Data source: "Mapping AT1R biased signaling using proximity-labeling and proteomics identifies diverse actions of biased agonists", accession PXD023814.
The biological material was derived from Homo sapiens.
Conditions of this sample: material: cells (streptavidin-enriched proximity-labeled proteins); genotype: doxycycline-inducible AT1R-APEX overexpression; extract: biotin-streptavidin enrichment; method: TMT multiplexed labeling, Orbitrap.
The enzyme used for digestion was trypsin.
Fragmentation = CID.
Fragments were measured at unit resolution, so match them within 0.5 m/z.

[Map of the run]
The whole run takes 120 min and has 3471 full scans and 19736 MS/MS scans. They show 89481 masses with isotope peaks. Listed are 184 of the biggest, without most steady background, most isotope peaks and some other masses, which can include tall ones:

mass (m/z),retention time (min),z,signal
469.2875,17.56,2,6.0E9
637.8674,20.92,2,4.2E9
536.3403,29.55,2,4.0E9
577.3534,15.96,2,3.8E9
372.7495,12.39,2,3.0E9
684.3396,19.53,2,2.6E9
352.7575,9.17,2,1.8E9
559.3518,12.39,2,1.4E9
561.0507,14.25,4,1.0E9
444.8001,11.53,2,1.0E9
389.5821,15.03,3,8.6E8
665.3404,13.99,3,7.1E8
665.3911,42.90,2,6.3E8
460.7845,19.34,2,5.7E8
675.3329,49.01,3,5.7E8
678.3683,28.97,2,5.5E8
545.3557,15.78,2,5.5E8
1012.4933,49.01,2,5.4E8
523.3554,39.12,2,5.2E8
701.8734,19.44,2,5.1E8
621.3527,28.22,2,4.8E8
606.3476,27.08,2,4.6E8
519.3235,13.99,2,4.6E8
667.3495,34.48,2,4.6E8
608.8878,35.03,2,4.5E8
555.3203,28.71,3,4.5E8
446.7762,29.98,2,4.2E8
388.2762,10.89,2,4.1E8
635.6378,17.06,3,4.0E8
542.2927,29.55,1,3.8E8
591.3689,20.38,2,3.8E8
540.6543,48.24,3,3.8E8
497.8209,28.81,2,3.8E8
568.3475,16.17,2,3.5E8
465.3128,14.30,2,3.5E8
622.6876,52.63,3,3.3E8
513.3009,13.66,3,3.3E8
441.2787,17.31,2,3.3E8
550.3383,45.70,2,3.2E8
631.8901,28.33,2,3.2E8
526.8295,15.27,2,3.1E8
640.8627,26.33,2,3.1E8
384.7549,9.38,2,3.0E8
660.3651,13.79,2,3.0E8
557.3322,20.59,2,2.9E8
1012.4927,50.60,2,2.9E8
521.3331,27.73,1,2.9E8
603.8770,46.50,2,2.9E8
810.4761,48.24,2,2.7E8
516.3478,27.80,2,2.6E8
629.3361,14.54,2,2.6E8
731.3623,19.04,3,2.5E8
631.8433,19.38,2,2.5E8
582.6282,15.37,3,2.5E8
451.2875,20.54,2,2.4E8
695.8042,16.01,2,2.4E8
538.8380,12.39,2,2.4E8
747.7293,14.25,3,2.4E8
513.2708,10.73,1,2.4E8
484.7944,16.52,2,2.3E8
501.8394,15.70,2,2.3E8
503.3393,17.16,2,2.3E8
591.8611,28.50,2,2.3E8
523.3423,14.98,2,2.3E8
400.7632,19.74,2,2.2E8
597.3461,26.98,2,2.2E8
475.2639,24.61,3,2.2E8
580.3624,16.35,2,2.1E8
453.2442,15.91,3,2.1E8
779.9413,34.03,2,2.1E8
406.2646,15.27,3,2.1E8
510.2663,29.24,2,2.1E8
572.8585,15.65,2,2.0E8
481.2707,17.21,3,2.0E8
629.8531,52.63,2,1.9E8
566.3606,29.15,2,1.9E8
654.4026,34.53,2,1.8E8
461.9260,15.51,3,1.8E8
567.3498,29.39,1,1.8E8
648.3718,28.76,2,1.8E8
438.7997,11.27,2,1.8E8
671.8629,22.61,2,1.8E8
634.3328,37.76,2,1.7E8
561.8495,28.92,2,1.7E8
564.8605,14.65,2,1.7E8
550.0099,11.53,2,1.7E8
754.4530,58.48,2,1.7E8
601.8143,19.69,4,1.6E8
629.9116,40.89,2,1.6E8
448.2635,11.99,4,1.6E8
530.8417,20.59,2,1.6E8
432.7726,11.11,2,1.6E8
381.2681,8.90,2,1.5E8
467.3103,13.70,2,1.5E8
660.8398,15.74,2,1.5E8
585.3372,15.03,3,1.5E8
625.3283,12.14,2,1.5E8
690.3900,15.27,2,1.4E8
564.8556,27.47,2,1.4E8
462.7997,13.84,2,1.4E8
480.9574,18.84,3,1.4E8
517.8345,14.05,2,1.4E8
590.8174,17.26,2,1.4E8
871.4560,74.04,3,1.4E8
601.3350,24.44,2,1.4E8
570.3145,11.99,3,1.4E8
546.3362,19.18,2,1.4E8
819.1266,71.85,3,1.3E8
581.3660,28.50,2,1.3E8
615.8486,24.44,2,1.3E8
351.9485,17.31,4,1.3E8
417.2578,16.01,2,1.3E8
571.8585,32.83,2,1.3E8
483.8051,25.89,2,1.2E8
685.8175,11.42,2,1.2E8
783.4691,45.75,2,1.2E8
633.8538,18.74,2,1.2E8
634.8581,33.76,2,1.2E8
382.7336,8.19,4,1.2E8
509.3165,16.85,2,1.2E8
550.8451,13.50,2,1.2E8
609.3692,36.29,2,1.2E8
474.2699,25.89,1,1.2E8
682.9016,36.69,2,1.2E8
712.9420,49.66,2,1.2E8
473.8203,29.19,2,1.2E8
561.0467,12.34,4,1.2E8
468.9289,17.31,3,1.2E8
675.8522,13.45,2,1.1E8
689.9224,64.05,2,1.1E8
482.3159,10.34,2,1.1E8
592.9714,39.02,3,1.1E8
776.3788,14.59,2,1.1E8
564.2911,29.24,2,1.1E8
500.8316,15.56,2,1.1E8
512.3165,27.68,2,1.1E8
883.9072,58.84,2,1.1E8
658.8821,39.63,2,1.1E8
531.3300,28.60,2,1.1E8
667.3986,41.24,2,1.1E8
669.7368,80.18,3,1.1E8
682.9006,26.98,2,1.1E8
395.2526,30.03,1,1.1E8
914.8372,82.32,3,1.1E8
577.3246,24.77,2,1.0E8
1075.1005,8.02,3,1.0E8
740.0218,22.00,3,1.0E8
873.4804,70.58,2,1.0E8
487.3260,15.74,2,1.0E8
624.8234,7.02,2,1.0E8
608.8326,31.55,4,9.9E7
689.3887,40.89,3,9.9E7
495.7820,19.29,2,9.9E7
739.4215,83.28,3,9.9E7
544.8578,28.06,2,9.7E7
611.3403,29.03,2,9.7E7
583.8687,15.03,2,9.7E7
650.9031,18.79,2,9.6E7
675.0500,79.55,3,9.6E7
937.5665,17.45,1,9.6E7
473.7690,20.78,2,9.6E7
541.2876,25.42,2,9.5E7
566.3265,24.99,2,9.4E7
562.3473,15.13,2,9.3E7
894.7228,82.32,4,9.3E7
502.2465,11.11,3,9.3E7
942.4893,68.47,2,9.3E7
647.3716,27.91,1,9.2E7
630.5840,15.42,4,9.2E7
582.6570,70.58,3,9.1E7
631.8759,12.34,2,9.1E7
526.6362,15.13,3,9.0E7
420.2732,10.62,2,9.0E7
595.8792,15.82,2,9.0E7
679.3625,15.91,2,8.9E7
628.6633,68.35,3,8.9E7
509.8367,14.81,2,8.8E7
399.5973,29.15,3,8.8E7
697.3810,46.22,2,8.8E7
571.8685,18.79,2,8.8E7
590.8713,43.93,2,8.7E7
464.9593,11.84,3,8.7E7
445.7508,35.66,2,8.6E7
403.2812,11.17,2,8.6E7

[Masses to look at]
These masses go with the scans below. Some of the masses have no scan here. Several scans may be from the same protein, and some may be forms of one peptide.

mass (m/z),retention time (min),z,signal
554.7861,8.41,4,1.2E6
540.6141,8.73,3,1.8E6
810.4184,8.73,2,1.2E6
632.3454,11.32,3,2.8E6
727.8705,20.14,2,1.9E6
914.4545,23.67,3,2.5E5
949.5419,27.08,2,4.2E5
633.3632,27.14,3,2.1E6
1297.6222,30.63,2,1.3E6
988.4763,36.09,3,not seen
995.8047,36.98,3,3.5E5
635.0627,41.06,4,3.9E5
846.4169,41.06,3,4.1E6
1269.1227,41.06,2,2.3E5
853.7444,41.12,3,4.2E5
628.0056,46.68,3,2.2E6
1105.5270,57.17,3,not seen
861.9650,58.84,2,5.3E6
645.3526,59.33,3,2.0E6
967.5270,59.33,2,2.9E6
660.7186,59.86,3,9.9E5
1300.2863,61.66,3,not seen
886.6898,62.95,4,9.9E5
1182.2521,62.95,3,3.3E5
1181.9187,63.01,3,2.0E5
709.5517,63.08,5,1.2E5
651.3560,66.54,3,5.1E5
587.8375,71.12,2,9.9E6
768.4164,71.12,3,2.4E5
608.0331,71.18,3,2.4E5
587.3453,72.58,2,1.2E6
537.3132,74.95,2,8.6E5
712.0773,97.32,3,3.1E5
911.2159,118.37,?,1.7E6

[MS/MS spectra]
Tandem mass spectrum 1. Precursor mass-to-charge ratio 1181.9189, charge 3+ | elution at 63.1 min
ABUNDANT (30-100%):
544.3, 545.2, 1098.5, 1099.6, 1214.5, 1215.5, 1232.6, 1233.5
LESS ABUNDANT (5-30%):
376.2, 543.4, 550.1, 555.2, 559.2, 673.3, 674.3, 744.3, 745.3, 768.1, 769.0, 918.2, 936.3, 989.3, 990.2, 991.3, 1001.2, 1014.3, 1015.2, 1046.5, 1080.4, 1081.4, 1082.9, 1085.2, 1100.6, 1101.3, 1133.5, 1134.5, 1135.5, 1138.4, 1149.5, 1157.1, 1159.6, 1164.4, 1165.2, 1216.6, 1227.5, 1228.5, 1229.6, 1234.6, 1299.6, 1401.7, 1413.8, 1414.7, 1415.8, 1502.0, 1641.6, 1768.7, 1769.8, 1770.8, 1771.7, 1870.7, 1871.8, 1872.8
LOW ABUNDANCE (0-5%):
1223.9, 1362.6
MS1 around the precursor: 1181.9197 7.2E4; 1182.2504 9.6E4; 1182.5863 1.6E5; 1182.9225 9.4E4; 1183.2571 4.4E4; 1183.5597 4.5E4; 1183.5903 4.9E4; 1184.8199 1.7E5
Top candidate: [TMT6plex]-TEVEETAGSVPAEELVEMDAEPQEAEPAK[TMT6plex] - 0.99
Ions assigned:
  1098.5 y8
  544.3 y3
  1214.5 b10-H2O or b21-H2O^2
  1232.6 b10
  545.2 y3 M+1
  989.3 b7
  673.3 y4
  1227.5 y9
  1133.5 b9
  990.2 b7 M+1
  376.2 y1
  674.3 y4 M+1
  744.3 y5
  1413.8 y11
  1046.5 b8
  559.2 b3
  1081.4 y8-NH3
  1080.4 y8-H2O

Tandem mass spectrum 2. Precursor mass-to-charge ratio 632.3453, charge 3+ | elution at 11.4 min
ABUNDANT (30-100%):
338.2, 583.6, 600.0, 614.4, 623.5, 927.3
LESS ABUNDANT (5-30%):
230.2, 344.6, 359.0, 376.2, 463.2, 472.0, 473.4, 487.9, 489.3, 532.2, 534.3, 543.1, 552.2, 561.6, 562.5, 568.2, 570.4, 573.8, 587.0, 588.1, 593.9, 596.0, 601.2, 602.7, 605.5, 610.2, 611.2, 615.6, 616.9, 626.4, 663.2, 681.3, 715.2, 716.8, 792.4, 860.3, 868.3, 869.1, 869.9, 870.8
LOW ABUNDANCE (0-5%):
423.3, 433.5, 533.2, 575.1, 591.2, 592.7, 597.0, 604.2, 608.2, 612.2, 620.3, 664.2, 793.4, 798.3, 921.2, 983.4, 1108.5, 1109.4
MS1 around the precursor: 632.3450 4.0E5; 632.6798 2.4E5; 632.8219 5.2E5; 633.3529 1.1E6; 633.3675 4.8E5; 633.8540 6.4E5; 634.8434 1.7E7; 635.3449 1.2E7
Top candidate: [TMT6plex]-K[TMT6plex]EEEEEEASK[TMT6plex] - 0.99
Ions assigned:
  616.9 b6^2
  534.3 y3
  552.2 b5^2
  681.3 b7^2
  376.2 y1
  463.2 y2
  487.9 b4^2
  716.8 b8^2
  663.2 y4
  792.4 y5
  793.4 y5 M+1
  423.3 b3^2
  664.2 y4 M+1

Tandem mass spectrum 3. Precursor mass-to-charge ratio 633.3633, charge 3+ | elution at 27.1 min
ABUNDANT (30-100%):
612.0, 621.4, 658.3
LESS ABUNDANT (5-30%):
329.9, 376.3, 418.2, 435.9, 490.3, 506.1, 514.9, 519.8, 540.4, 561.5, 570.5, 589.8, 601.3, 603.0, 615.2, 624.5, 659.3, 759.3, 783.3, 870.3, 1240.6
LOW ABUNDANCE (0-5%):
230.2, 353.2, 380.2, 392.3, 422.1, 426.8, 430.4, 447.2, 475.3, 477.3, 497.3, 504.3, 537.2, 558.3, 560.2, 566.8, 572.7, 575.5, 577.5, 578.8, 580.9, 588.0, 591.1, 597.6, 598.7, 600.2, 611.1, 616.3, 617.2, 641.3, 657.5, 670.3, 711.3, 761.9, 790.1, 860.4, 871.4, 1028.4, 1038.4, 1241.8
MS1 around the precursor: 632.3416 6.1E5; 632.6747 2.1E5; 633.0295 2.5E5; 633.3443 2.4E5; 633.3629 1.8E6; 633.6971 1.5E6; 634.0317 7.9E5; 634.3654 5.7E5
Top candidate: [TMT6plex]-NTPQLSPATTPANK[TMT6plex] - 0.99
Ions assigned:
  612.0 b10-H2O^2
  658.3 y4
  514.9 y8^2
  870.3 b6
  329.9 y4^2
  561.5 b9-H2O^2
  659.3 y4 M+1
  615.2 y10^2
  506.1 y8-H2O^2 or y8-NH3^2
  376.3 y1
  759.3 y5
  490.3 y2
  519.8 b8^2
  783.3 b5
  1240.6 b10
  871.4 b6 M+1
  558.3 y9^2
  670.3 b4
  380.2 y5^2
  1241.8 b10 M+1
  641.3 y4-NH3
  860.4 y6
  1038.4 b8

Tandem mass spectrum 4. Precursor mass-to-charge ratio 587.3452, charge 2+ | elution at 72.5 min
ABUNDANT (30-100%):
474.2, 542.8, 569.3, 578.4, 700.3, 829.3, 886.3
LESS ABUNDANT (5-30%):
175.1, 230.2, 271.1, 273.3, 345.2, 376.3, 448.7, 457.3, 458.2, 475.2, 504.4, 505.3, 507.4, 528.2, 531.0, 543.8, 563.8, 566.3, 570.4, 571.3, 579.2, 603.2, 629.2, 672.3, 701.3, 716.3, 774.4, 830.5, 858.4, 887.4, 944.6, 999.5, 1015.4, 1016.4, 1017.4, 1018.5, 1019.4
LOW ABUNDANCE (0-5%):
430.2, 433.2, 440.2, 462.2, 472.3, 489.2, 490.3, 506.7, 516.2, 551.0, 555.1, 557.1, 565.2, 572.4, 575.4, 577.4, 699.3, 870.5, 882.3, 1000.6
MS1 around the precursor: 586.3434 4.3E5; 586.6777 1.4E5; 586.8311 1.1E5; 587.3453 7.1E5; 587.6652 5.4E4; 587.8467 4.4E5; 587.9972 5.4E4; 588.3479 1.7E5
Top candidate: [TMT6plex]-DLLEWIR - 0.99
Ions assigned:
  700.3 b4
  474.2 y3
  886.3 b5
  578.4 parent-H2O^2
  829.3 y6
  345.2 b1
  571.3 b3
  999.5 b6
  701.3 b4 M+1
  458.2 b2
  716.3 y5
  475.2 y3 M+1
  175.1 y1
  887.4 b5 M+1
  271.1 y2-NH3
  830.5 y6 M+1
  858.4 a5
  603.2 y4
  440.2 b2-H2O
  430.2 a2
  1000.6 b6 M+1
  572.4 b3 M+1
  699.3 y5-NH3

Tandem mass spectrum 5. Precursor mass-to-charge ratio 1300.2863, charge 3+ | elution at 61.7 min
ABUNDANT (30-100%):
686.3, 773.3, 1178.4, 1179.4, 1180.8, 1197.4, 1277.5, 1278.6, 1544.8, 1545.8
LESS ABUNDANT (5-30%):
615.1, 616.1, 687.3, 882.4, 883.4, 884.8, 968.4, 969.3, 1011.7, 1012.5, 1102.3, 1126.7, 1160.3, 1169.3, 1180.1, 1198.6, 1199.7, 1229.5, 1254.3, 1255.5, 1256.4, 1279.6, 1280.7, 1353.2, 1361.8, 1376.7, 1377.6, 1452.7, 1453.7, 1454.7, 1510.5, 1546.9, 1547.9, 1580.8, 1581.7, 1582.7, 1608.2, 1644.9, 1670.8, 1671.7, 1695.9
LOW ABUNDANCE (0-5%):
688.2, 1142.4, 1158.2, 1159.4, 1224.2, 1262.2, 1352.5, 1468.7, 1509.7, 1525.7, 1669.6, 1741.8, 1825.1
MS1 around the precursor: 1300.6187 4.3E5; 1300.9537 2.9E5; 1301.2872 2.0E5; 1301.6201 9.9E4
Top candidate: [TMT6plex]-QEQAPVEDAGPTGANEDDSDVPAVVPLSEYDAVER - 0.90
Ions assigned:
  1178.4 y10
  1179.4 y10 M+1
  1544.8 y14
  1277.5 y11
  773.3 y14^2
  686.3 b4
  1197.4 b9
  882.4 b6
  1254.3 b10
  1580.8 b14
  1126.7 b8
  687.3 b4 M+1
  615.1 b3
  883.4 b6 M+1
  968.4 y8
  1376.7 y12
  1452.7 b12
  616.1 b3 M+1
  1224.2 y23^2
  1262.2 b23^2
  1741.8 y16-NH3

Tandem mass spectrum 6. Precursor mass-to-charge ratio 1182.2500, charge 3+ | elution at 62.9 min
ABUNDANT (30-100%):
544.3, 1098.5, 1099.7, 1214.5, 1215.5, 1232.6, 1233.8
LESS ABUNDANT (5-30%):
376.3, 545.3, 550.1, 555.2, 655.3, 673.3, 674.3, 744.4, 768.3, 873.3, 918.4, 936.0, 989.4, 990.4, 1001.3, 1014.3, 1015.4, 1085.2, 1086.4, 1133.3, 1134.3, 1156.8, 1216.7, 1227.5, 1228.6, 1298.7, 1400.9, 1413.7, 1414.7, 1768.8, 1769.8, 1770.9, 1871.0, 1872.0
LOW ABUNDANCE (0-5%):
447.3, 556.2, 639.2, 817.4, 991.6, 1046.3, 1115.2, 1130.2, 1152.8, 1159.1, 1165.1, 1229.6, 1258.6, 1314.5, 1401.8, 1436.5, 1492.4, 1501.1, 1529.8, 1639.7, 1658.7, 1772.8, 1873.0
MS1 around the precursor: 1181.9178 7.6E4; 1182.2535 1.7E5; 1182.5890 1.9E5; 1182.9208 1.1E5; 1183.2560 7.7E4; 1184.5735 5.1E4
Top candidate: [TMT6plex]-TEVEETAGSVPAEELVEMDAEPQEAEPAK[TMT6plex] isolated at M+1 - 0.99
Ions assigned:
  1098.5 y8
  1099.7 y8 M+1
  544.3 y3
  1214.5 b21-H2O^2 or b10-H2O
  1232.6 b10
  550.1 y8^2
  545.3 y3 M+1
  673.3 y4
  1227.5 y9
  989.4 b7
  1156.8 y19^2
  1133.3 b9
  1228.6 y9 M+1
  744.4 y5
  1871.0 b16
  376.3 y1
  1872.0 b16 M+1
  990.4 b7 M+1
  936.0 b16^2
  1298.7 y10
  1414.7 y11 M+1
  1413.7 y11
  918.4 b6
  1001.3 y7
  873.3 y6
  655.3 y4-H2O
  674.3 y4 M+1
  817.4 b5
  1772.8 y14
  1159.1 b20^2
  1529.8 b13
  1658.7 b14
  1046.3 b8
  447.3 y2

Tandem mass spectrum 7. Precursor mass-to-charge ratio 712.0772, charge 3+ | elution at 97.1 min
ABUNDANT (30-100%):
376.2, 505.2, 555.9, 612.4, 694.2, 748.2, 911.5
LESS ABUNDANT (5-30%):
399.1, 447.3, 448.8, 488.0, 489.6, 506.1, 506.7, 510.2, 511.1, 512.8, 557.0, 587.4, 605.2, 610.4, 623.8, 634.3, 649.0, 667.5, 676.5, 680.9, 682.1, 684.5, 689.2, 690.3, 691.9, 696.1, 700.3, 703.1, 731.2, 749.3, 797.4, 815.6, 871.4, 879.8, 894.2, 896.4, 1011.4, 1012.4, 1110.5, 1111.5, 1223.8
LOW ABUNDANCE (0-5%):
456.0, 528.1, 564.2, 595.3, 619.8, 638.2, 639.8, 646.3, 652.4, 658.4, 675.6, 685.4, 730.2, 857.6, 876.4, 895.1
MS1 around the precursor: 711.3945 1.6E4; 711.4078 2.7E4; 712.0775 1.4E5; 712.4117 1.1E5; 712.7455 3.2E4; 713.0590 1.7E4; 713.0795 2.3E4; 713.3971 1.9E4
Top candidate: [TMT6plex]-NVIQLVDVLYNEEK[TMT6plex] - 0.99
Ions assigned:
  694.2 b10^2
  612.4 b9^2
  555.9 b8^2
  376.2 y1
  911.5 y5
  748.2 y4
  505.2 y2
  815.6 b12^2
  448.8 b6^2
  731.2 y4-NH3
  894.2 y5-NH3
  634.3 y3
  896.4 b6
  684.5 b4
  749.3 y4 M+1
  1110.5 b8
  879.8 b13^2
  1223.8 b9
  797.4 b5
  1011.4 b7
  1111.5 b8 M+1
  730.2 y4-H2O
  895.1 y5-NH3 M+1
  685.4 b4 M+1
  619.8 y8^2

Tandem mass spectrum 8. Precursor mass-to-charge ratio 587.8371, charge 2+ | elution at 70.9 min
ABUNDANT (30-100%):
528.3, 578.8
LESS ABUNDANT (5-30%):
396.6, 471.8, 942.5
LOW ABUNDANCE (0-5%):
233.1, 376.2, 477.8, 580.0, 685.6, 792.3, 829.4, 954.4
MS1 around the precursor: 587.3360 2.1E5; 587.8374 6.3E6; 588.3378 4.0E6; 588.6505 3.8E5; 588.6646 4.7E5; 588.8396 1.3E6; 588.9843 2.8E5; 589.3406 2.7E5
Top candidate: [TMT6plex]-VGWEQLLT - 0.80 or something else - 0.20
Ions assigned:
  578.8 parent-H2O^2
  942.5 b6
  233.1 y2

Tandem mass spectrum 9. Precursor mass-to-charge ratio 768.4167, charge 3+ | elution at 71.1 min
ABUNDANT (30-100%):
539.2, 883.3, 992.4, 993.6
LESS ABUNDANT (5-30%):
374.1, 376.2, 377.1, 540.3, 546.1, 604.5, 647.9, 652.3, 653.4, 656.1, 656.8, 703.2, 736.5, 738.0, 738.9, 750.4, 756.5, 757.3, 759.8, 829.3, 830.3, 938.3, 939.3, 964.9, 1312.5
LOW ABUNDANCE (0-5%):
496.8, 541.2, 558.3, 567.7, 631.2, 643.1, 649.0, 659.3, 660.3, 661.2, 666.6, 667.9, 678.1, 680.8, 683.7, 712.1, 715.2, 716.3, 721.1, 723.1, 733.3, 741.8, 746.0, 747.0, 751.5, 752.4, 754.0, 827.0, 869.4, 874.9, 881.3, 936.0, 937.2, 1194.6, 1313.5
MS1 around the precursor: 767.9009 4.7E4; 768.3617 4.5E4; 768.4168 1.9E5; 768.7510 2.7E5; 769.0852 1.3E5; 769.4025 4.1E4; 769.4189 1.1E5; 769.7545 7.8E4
Top candidate: [TMT6plex]-NITTGLYPFEGDNIYK[TMT6plex] - 0.99
Ions assigned:
  883.3 b14^2
  539.2 y2
  992.4 b7
  656.8 y9^2
  540.3 y2 M+1
  376.2 y1
  829.3 b6
  830.3 b6 M+1
  738.0 y10^2
  652.3 y3
  938.3 y6
  377.1 y1 M+1
  716.3 b5
  659.3 b4
  881.3 y5
  558.3 b3

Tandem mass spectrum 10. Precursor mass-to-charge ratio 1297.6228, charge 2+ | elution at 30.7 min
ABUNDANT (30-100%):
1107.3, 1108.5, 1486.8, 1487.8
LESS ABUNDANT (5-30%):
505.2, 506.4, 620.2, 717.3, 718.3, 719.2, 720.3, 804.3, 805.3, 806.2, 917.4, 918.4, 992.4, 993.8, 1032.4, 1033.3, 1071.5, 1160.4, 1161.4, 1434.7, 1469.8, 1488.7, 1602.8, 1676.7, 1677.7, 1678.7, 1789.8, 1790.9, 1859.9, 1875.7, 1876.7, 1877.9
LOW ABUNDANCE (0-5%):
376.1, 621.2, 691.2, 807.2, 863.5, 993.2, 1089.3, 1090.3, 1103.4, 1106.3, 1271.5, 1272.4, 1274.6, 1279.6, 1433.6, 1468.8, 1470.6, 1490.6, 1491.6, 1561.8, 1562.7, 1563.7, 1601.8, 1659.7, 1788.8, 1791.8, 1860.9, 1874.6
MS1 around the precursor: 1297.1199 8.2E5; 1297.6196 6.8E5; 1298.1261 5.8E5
Top candidate: [TMT6plex]-ETC[Carbamidomethyl]VSGEDPTQGADLSPDEK[TMT6plex] isolated at M+1 - 0.95
Ions assigned:
  1107.3 b8
  1486.8 y12
  917.4 y6
  505.2 y2
  717.3 y4
  1676.7 b14
  918.4 y6 M+1
  804.3 y5
  992.4 b7
  718.3 y4 M+1
  1876.7 b16
  719.2 b4
  805.3 y5 M+1
  806.2 b5
  1160.4 y9
  1032.4 y7
  1789.8 b15
  506.4 y2 M+1
  720.3 b4 M+1
  691.2 a4
  1601.8 y13
  1562.7 b13 M+1
  1561.8 b13
  1468.8 y12-H2O
  1090.3 b8-NH3
  1490.6 b12
  1103.4 y8
  1433.6 b11
  863.5 b6
  807.2 b5 M+1
  1874.6 y16
  1271.5 y10-NH3
  1272.4 y10-NH3 M+1
  376.1 y1
  1491.6 b12 M+1
  1089.3 b8-H2O
  1659.7 b14-NH3

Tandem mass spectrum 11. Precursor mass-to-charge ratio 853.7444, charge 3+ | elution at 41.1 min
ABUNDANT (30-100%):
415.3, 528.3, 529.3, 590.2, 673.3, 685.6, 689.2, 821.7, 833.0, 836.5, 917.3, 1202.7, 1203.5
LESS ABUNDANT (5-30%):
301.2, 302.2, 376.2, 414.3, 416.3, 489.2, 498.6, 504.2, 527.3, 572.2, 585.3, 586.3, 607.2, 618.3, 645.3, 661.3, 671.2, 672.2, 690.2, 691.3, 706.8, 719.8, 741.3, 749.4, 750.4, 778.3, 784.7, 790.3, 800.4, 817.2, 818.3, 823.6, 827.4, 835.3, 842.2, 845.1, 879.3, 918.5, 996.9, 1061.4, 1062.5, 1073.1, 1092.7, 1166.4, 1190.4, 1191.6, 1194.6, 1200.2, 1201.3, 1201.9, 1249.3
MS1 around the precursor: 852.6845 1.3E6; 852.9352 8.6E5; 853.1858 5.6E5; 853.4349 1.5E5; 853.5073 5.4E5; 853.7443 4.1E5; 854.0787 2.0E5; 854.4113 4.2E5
Top candidate: [TMT6plex]-GESSASSPEEPEEITC[Carbamidomethyl]LEK[TMT6plex], carrying a sodium ion in place of a proton (+21.982 Da) at an undetermined site - 0.90
Ions assigned:
  685.6 y9^2
  590.2 b4
  784.7 b13^2
  376.2 y1
  835.3 b7
  750.4 y10^2
  719.8 b12^2
  661.3 b5
  1190.4 b10
  572.2 b4-H2O
  1061.4 b9
  618.3 y3
  1092.7 b18^2
  879.3 y5
  778.3 y4
  1062.5 b9 M+1

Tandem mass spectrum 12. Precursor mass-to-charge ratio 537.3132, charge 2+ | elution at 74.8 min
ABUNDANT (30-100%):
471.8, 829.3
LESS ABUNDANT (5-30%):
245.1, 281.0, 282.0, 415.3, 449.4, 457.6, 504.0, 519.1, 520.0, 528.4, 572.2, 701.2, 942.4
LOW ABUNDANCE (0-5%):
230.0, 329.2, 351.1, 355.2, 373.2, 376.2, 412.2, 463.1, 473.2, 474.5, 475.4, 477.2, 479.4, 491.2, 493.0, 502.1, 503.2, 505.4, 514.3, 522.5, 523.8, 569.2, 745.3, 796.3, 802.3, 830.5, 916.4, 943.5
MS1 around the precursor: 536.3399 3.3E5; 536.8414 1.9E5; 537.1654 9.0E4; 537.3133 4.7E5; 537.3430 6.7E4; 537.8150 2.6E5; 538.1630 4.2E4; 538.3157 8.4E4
Top candidate: [TMT6plex]-VGWEQLL - 0.99
Ions assigned:
  829.3 b5
  528.4 parent-H2O^2
  245.1 y2
  942.4 b6
  572.2 b3
  701.2 b4
  502.1 y4
  830.5 b5 M+1
  373.2 y3
  503.2 y4 M+1
  943.5 b6 M+1

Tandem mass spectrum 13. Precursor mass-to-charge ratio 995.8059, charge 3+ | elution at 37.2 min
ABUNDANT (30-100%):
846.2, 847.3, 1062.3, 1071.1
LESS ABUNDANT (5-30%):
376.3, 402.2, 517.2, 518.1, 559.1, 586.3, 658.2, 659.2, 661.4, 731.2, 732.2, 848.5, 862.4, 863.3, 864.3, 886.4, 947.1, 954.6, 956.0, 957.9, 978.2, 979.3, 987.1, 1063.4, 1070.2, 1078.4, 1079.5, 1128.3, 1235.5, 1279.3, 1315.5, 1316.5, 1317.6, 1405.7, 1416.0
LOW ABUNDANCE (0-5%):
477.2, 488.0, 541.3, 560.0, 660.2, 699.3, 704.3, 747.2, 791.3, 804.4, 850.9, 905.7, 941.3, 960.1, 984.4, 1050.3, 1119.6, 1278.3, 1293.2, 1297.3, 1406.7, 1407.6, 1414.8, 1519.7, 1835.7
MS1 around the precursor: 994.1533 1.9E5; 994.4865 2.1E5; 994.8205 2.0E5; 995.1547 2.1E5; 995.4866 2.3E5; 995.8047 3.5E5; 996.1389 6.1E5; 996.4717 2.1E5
Top candidate: [TMT6plex]-GDDVDDPENQNSALADTDASGGLTK[TMT6plex] plus a sodium ion in place of a proton (+21.982 Da), site not determined - 0.40 or something else - 0.60
Ions assigned:
  846.2 b6
  847.3 b6 M+1
  1062.3 b18^2
  731.2 b5
  1078.4 y9
  862.4 y7
  517.2 b3
  658.2 b10^2
  954.6 b16^2
  1128.3 y20^2
  863.3 y7 M+1
  1070.2 y19^2
  1235.5 y22^2
  732.2 b5 M+1
  957.9 y17^2
  1079.5 y9 M+1
  402.2 b2
  518.1 b3 M+1
  376.3 y1
  791.3 y6
  704.3 y5
  477.2 y2

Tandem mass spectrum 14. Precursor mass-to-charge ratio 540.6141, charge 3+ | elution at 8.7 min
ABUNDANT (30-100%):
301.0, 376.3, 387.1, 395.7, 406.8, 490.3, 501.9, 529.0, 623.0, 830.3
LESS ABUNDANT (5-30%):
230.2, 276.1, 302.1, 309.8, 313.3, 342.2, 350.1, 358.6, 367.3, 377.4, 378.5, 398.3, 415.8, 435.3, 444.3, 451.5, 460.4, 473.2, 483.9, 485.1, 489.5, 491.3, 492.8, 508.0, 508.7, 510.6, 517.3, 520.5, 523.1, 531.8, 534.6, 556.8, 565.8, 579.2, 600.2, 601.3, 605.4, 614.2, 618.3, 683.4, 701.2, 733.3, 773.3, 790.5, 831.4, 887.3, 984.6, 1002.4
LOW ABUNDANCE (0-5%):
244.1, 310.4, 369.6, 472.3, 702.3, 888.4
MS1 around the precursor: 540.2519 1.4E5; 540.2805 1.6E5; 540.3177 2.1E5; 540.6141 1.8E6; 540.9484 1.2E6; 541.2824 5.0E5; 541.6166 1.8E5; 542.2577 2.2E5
Top candidate: [TMT6plex]-PASDTEGDQNK[TMT6plex] - 0.98
Ions assigned:
  490.3 y2
  376.3 y1
  830.3 b6
  501.9 b8^2
  623.0 b10^2
  406.8 b6-H2O^2
  395.7 y5^2
  415.8 b6^2
  701.2 b5
  492.8 b8-H2O^2
  491.3 y2 M+1
  565.8 b9^2
  309.8 y3^2
  887.3 b7
  1002.4 b8
  556.8 b9-H2O^2
  601.3 y3-NH3
  600.2 b4
  618.3 y3
  534.6 parent-H2O^3
  398.3 b2
  444.3 b7^2
  473.2 y2-NH3
  831.4 b6 M+1
  367.3 y4^2
  510.6 y7^2
  733.3 y4
  485.1 b3
  460.4 y6^2
  377.4 y1 M+1
  790.5 y5
  342.2 b5-H2O^2
  773.3 y5-NH3
  435.3 b7-H2O^2
  702.3 b5 M+1
  888.4 b7 M+1
  472.3 y2-H2O

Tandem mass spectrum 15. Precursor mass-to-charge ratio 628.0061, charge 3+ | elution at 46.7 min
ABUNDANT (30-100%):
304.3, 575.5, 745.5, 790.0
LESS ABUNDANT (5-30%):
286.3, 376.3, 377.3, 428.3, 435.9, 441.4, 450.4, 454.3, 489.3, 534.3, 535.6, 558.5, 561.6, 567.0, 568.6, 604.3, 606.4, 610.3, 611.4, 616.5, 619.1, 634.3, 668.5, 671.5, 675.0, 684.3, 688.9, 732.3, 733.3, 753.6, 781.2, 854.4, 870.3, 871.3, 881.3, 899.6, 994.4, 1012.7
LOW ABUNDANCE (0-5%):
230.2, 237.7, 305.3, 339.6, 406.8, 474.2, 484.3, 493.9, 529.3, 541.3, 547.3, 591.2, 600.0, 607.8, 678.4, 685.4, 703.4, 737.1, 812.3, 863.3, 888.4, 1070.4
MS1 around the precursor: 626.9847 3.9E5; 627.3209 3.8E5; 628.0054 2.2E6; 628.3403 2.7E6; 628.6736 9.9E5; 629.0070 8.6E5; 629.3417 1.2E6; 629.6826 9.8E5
Top candidate: [TMT6plex]-FPPIQSIHVSQDER - 0.99
Ions assigned:
  790.0 b12^2
  575.5 b8^2
  304.3 y2
  733.3 y6
  1012.7 b7
  870.3 y7
  634.3 y5
  435.9 y7^2
  684.3 b4
  753.6 y13^2
  899.6 b6
  450.4 b6^2
  871.3 y7 M+1
  668.5 b10^2
  600.0 y10^2
  474.2 b2
  529.3 y4-H2O
  685.4 b4 M+1
  547.3 y4

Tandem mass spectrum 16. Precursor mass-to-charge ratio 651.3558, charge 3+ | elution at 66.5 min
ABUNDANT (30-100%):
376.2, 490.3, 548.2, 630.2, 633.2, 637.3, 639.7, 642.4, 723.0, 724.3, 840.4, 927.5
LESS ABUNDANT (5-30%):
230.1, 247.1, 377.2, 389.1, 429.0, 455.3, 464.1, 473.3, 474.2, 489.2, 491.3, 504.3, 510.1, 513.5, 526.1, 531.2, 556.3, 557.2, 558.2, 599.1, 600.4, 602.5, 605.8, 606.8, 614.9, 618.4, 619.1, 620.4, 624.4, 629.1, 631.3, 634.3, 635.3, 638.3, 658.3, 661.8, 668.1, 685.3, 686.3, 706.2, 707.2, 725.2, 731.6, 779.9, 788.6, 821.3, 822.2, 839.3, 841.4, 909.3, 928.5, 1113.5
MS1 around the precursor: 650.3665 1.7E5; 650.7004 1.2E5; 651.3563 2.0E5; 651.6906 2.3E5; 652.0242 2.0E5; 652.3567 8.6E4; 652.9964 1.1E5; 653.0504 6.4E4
Top candidate: [TMT6plex]-ATEVPLSWDSFNK[TMT6plex] - 0.99
Ions assigned:
  630.2 b4
  490.3 y2
  723.0 b11-H2O^2
  376.2 y1
  637.3 y3
  724.3 y4
  840.4 b6
  927.5 b7
  839.3 y5
  631.3 b4 M+1
  513.5 y6^2
  504.3 y6-H2O^2
  491.3 y2 M+1
  464.1 b7^2
  614.9 b9^2
  661.8 y9^2
  821.3 y5-H2O
  725.2 y4 M+1
  658.3 b10^2
  557.2 b8^2 or y7^2
  531.2 b3
  377.2 y1 M+1
  1113.5 b8
  841.4 b6 M+1
  455.3 b7-H2O^2
  779.9 b12-H2O^2
  605.8 b9-H2O^2
  638.3 y3 M+1
  928.5 b7 M+1

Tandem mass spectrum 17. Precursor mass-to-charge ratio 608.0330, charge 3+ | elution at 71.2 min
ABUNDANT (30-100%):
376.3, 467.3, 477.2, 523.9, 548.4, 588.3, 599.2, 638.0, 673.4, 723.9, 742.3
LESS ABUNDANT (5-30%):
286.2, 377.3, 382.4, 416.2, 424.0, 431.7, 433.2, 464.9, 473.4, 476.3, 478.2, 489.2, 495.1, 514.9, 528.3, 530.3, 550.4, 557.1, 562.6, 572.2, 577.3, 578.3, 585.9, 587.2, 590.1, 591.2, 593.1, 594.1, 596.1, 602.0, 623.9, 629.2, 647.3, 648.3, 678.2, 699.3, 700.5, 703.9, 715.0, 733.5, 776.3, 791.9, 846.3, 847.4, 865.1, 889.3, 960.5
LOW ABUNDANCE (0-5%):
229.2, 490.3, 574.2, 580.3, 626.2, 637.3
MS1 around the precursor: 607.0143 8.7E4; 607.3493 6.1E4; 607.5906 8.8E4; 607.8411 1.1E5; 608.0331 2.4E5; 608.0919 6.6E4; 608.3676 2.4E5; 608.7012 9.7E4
Top candidate: [TMT6plex]-ADPLHVALEVATK[TMT6plex] - 0.99
Ions assigned:
  588.3 b9^2
  673.4 b11^2
  638.0 b10^2
  548.4 y3
  376.3 y1
  477.2 y2
  723.9 b12^2
  599.2 y9^2
  523.9 b8^2
  467.3 b7^2
  647.3 y4
  431.7 b6^2
  715.0 b12-H2O^2
  776.3 y5
  416.2 b2
  530.3 y8^2 or y3-H2O
  382.4 b5^2
  514.9 b8-H2O^2
  478.2 y2 M+1
  703.9 y11^2
  377.3 y1 M+1
  960.5 y7
  648.3 y4 M+1
  626.2 b4

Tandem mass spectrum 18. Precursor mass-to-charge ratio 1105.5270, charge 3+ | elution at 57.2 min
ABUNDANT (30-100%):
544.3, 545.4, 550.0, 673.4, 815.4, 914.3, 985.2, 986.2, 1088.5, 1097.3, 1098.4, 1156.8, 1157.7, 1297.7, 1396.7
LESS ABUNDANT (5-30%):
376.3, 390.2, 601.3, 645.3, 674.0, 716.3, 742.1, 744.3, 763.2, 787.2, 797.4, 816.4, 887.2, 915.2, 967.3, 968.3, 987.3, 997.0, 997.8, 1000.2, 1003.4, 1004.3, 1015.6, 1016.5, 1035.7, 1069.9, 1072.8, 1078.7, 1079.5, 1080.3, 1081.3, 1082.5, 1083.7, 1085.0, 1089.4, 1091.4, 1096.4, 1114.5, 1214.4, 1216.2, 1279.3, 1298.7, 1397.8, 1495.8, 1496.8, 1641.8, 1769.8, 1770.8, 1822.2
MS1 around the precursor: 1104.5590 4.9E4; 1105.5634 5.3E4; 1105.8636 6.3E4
Relative to scan 1, this peptide measures about 229.18 Da lighter. Recurring here: that scan's y1, y3, y4 and y5. Moved by the same mass: that scan's b10 to 1003.4.
Top candidate: TEVEETAGSVPAEELVEMDAEPQEAEPAK[TMT6plex] - 0.90
Ions assigned:
  544.3 y3
  1157.7 b22^2
  550.0 y8^2
  1156.8 y19^2
  545.4 y3 M+1
  673.4 y4
  1003.4 b10
  744.3 y5
  376.3 y1
  1641.8 b16
  1072.8 y17^2
  887.2 y14^2

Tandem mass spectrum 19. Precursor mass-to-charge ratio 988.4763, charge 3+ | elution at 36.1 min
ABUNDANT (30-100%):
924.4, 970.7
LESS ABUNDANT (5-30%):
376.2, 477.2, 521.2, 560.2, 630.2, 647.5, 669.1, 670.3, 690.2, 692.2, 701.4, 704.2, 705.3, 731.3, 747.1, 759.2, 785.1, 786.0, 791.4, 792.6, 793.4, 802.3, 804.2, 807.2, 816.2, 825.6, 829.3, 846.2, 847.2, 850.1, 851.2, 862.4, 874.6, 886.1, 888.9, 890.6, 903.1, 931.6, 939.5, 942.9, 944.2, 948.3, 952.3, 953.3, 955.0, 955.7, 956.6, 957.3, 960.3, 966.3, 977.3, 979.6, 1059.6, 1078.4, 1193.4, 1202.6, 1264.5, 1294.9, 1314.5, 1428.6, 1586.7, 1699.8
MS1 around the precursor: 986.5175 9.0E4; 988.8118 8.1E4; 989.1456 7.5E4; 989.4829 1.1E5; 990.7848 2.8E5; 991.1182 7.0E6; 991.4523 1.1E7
Top candidate: [TMT6plex]-GDDVDDPENQNSALADTDASGGLTK[TMT6plex] - 0.99
Ions assigned:
  477.2 y2
  791.4 y6
  846.2 b6
  376.2 y1
  829.3 b6-NH3
  647.5 y4
  1264.5 y11
  792.6 y6 M+1
  731.3 b5
  1314.5 b10
  862.4 y7
  825.6 y15^2
  1428.6 b11
  1586.7 b13
  1699.8 b14
  847.2 b6 M+1
  886.1 b15^2
  1059.6 y19^2

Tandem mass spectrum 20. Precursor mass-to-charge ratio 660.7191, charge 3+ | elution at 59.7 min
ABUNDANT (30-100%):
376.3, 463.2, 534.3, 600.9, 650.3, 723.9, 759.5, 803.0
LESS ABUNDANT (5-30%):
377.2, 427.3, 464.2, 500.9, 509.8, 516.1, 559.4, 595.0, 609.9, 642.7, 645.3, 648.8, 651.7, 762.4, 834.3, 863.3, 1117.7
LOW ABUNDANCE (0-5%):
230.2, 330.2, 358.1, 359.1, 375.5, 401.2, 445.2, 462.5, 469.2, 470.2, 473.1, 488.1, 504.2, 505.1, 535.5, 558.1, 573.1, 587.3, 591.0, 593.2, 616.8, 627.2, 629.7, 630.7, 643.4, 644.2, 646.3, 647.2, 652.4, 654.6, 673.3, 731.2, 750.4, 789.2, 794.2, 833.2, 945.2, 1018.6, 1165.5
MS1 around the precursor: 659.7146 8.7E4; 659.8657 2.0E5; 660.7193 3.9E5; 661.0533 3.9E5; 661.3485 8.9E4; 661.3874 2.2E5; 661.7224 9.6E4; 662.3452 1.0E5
Top candidate: [TMT6plex]-QPLYSSIVTVEASK[TMT6plex] - 0.99
Ions assigned:
  650.3 b10-H2O^2
  803.0 b13^2
  376.3 y1
  759.5 b12^2
  463.2 y2
  723.9 b11^2
  534.3 y3
  600.9 b9-H2O^2
  645.3 y4-H2O
  559.4 b8^2
  609.9 b9^2
  377.2 y1 M+1
  1117.7 b8
  427.3 a2
  500.9 b7-H2O^2
  509.8 b7^2
  762.4 y5
  464.2 y2 M+1
  1018.6 b7
  535.5 y3 M+1
  358.1 b1
  330.2 a1
  445.2 y2-H2O

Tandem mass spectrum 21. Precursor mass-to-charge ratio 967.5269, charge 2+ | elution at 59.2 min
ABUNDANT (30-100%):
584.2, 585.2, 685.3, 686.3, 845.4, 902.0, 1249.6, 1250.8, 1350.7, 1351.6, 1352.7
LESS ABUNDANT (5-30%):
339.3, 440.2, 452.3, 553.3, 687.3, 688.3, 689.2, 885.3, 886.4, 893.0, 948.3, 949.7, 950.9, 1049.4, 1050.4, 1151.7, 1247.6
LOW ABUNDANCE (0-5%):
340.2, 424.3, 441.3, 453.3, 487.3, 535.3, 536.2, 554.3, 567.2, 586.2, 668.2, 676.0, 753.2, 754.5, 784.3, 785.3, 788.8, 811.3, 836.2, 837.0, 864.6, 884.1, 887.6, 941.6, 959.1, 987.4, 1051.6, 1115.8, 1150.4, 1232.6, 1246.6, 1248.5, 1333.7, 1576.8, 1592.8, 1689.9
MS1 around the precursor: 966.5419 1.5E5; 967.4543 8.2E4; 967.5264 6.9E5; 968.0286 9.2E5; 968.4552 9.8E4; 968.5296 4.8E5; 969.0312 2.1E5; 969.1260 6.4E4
Top candidate: [TMT6plex]-LSGSNPYTTVTPQIIN - 0.99
Ions assigned:
  584.2 y5
  685.3 y6
  1249.6 b10
  1350.7 b11
  688.3 b5
  885.3 y8
  1049.4 b8
  689.2 b5 M+1
  948.3 b7
  1150.4 b9
  785.3 b6
  784.3 y7
  1232.6 b10-NH3
  668.2 y6-NH3
  567.2 y5-NH3
  1246.6 y11
  1333.7 b11-NH3

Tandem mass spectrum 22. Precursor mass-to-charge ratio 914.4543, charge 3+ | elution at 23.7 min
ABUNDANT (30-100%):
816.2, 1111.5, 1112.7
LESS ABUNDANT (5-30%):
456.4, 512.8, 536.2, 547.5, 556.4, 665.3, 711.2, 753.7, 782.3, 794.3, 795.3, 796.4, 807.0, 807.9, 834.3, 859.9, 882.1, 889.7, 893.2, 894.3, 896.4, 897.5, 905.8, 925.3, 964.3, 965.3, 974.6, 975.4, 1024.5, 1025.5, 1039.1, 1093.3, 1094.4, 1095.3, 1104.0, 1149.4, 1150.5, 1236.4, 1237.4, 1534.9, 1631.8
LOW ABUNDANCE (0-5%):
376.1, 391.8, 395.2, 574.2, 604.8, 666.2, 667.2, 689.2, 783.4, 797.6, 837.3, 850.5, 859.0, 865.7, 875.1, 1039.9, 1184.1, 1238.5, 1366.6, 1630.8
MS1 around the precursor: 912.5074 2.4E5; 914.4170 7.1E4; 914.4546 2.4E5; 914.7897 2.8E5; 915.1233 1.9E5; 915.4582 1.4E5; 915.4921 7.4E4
Top candidate: [TMT6plex]-EQSHAEISPPAESGQAVEEC[Carbamidomethyl]K[TMT6plex] - 0.99
Ions assigned:
  816.2 y13^2
  1111.5 b8
  794.3 y4
  1024.5 b7
  753.7 b12^2
  974.6 b17^2
  859.9 y14^2
  665.3 y3
  964.3 y6
  889.7 b15^2
  795.3 y4 M+1
  1025.5 b7 M+1
  965.3 y6 M+1
  536.2 y2
  1236.4 y9
  556.4 b8^2
  1104.0 b19^2
  1631.8 b14-H2O
  807.0 y13-H2O^2
  1039.1 b18^2
  782.3 b5
  1149.4 y8
  711.2 b4
  512.8 b7^2
  574.2 b3
  604.8 b9^2
  1630.8 y13
  376.1 y1
  391.8 b5^2
  666.2 y3 M+1
  850.5 y14-H2O^2
  783.4 b5 M+1

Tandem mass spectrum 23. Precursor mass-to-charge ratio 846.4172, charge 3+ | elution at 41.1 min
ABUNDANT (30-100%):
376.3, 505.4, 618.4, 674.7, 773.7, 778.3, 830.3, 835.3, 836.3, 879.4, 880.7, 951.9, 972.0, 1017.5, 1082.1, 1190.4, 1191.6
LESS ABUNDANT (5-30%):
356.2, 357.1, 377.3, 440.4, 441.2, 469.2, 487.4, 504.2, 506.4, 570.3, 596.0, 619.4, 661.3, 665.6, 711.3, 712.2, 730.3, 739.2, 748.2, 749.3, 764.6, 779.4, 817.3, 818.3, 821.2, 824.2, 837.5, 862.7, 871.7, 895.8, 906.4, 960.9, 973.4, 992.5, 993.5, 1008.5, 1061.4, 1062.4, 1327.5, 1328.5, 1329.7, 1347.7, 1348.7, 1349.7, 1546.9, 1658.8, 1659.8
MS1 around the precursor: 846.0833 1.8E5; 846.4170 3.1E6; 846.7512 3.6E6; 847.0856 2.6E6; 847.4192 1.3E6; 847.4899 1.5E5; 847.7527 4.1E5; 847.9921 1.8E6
Compared with scan 11, the neutral mass is about 21.98 Da lighter. Recurring here: that scan's b5, b7, b9, b10, y1, y3, y4 and y5. Shifted by that mass, divided by the ion's charge: that scan's b13^2 to 773.7, y9^2 to 674.7, y10^2 to 739.2.
Top candidate: [TMT6plex]-GESSASSPEEPEEITC[Carbamidomethyl]LEK[TMT6plex] - 0.99
Ions assigned:
  880.7 b15^2
  505.4 y2
  830.3 b14^2
  674.7 y9^2
  835.3 b7
  376.3 y1
  1190.4 b10
  879.4 y5
  618.4 y3
  773.7 b13^2
  778.3 y4
  836.3 b7 M+1
  779.4 y4 M+1
  506.4 y2 M+1
  619.4 y3 M+1
  748.2 b6
  739.2 y10^2
  377.3 y1 M+1
  960.9 b16^2
  661.3 b5
  1061.4 b9
  992.5 y6
  1347.7 y9
  596.0 b10^2
  1062.4 b9 M+1
  895.8 y13^2
  817.3 b7-H2O
  993.5 y6 M+1
  749.3 b6 M+1
  440.4 y5^2
  1658.8 b14

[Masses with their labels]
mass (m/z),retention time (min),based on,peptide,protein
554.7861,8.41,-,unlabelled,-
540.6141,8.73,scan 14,[TMT6plex]-PASDTEGDQNK[TMT6plex],PCDH7
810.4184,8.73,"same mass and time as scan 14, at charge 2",[TMT6plex]-PASDTEGDQNK[TMT6plex],PCDH7
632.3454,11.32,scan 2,[TMT6plex]-K[TMT6plex]EEEEEEASK[TMT6plex],INA
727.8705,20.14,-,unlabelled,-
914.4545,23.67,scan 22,[TMT6plex]-EQSHAEISPPAESGQAVEEC[Carbamidomethyl]K[TMT6plex],AKAP12
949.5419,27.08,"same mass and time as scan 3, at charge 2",[TMT6plex]-NTPQLSPATTPANK[TMT6plex],GAPVD1
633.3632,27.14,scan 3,[TMT6plex]-NTPQLSPATTPANK[TMT6plex],GAPVD1
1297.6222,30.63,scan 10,[TMT6plex]-ETC[Carbamidomethyl]VSGEDPTQGADLSPDEK[TMT6plex] isolated at M+1,AKAP12
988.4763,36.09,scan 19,[TMT6plex]-GDDVDDPENQNSALADTDASGGLTK[TMT6plex],AKAP12
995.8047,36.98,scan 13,"[TMT6plex]-GDDVDDPENQNSALADTDASGGLTK[TMT6plex] plus a sodium ion in place of a proton (+21.982 Da), site not determined (only a guess)","AKAP12, if the peptide is right"
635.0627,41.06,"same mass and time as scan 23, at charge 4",[TMT6plex]-GESSASSPEEPEEITC[Carbamidomethyl]LEK[TMT6plex],AKAP12
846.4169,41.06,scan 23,[TMT6plex]-GESSASSPEEPEEITC[Carbamidomethyl]LEK[TMT6plex],AKAP12
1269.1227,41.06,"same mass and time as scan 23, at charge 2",[TMT6plex]-GESSASSPEEPEEITC[Carbamidomethyl]LEK[TMT6plex],AKAP12
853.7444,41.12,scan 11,"[TMT6plex]-GESSASSPEEPEEITC[Carbamidomethyl]LEK[TMT6plex] and a sodium ion in place of a proton (+21.982 Da), position not fixed by the fragments",AKAP12
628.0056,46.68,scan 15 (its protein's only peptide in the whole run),[TMT6plex]-FPPIQSIHVSQDER,CLCN7 (rests on one peptide)
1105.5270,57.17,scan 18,TEVEETAGSVPAEELVEMDAEPQEAEPAK[TMT6plex],AKAP12
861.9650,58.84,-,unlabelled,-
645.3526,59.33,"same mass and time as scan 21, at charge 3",[TMT6plex]-LSGSNPYTTVTPQIIN,ACTN4
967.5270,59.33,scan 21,[TMT6plex]-LSGSNPYTTVTPQIIN,ACTN4
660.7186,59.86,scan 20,[TMT6plex]-QPLYSSIVTVEASK[TMT6plex],PCDH7
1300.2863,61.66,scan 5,[TMT6plex]-QEQAPVEDAGPTGANEDDSDVPAVVPLSEYDAVER,AKAP12
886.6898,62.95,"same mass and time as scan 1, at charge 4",[TMT6plex]-TEVEETAGSVPAEELVEMDAEPQEAEPAK[TMT6plex],AKAP12
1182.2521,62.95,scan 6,[TMT6plex]-TEVEETAGSVPAEELVEMDAEPQEAEPAK[TMT6plex] isolated at M+1,AKAP12
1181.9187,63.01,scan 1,[TMT6plex]-TEVEETAGSVPAEELVEMDAEPQEAEPAK[TMT6plex],AKAP12
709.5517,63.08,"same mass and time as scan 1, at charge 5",[TMT6plex]-TEVEETAGSVPAEELVEMDAEPQEAEPAK[TMT6plex],AKAP12
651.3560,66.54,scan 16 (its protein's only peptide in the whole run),[TMT6plex]-ATEVPLSWDSFNK[TMT6plex],SCIN (rests on one peptide)
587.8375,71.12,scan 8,[TMT6plex]-VGWEQLLT (uncertain),"ACTN4 (or a close relative), if the peptide is right"
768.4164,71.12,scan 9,[TMT6plex]-NITTGLYPFEGDNIYK[TMT6plex],STK11
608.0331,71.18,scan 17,[TMT6plex]-ADPLHVALEVATK[TMT6plex],ARHGAP39
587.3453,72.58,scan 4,[TMT6plex]-DLLEWIR,ACTN4 (or a close relative)
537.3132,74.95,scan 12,[TMT6plex]-VGWEQLL,ACTN4 (or a close relative)
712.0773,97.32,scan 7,[TMT6plex]-NVIQLVDVLYNEEK[TMT6plex],STK11
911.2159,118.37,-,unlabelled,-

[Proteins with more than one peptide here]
- Scans 1, 5, 6, 10, 11, 18, 19, 22 and 23: 6 peptides of A-kinase anchor protein 12 (AKAP12, Q02952). These scans cover residues 246-266, 433-461, 468-487, 563-581, 823-857 and 1701-1725 of its 1782 residues. Scan 13 may belong here too.
- Scans 4, 12 and 21: 3 peptides of Alpha-actinin-4 (ACTN4, O43707). These scans cover residues 304-310, 605-620 and 734-740 of its 911 residues. 2 of the peptides could also come from a close relative. Scan 8 may belong here too.
- Scans 7 and 9: 2 peptides of Serine/threonine-protein kinase STK11 (STK11, Q15831). These scans cover residues 109-122 and 247-262 of its 433 residues.
- Scans 14 and 20: 2 peptides of Protocadherin-7 (PCDH7, O60245). These scans cover residues 472-482 and 945-958 of its 1069 residues.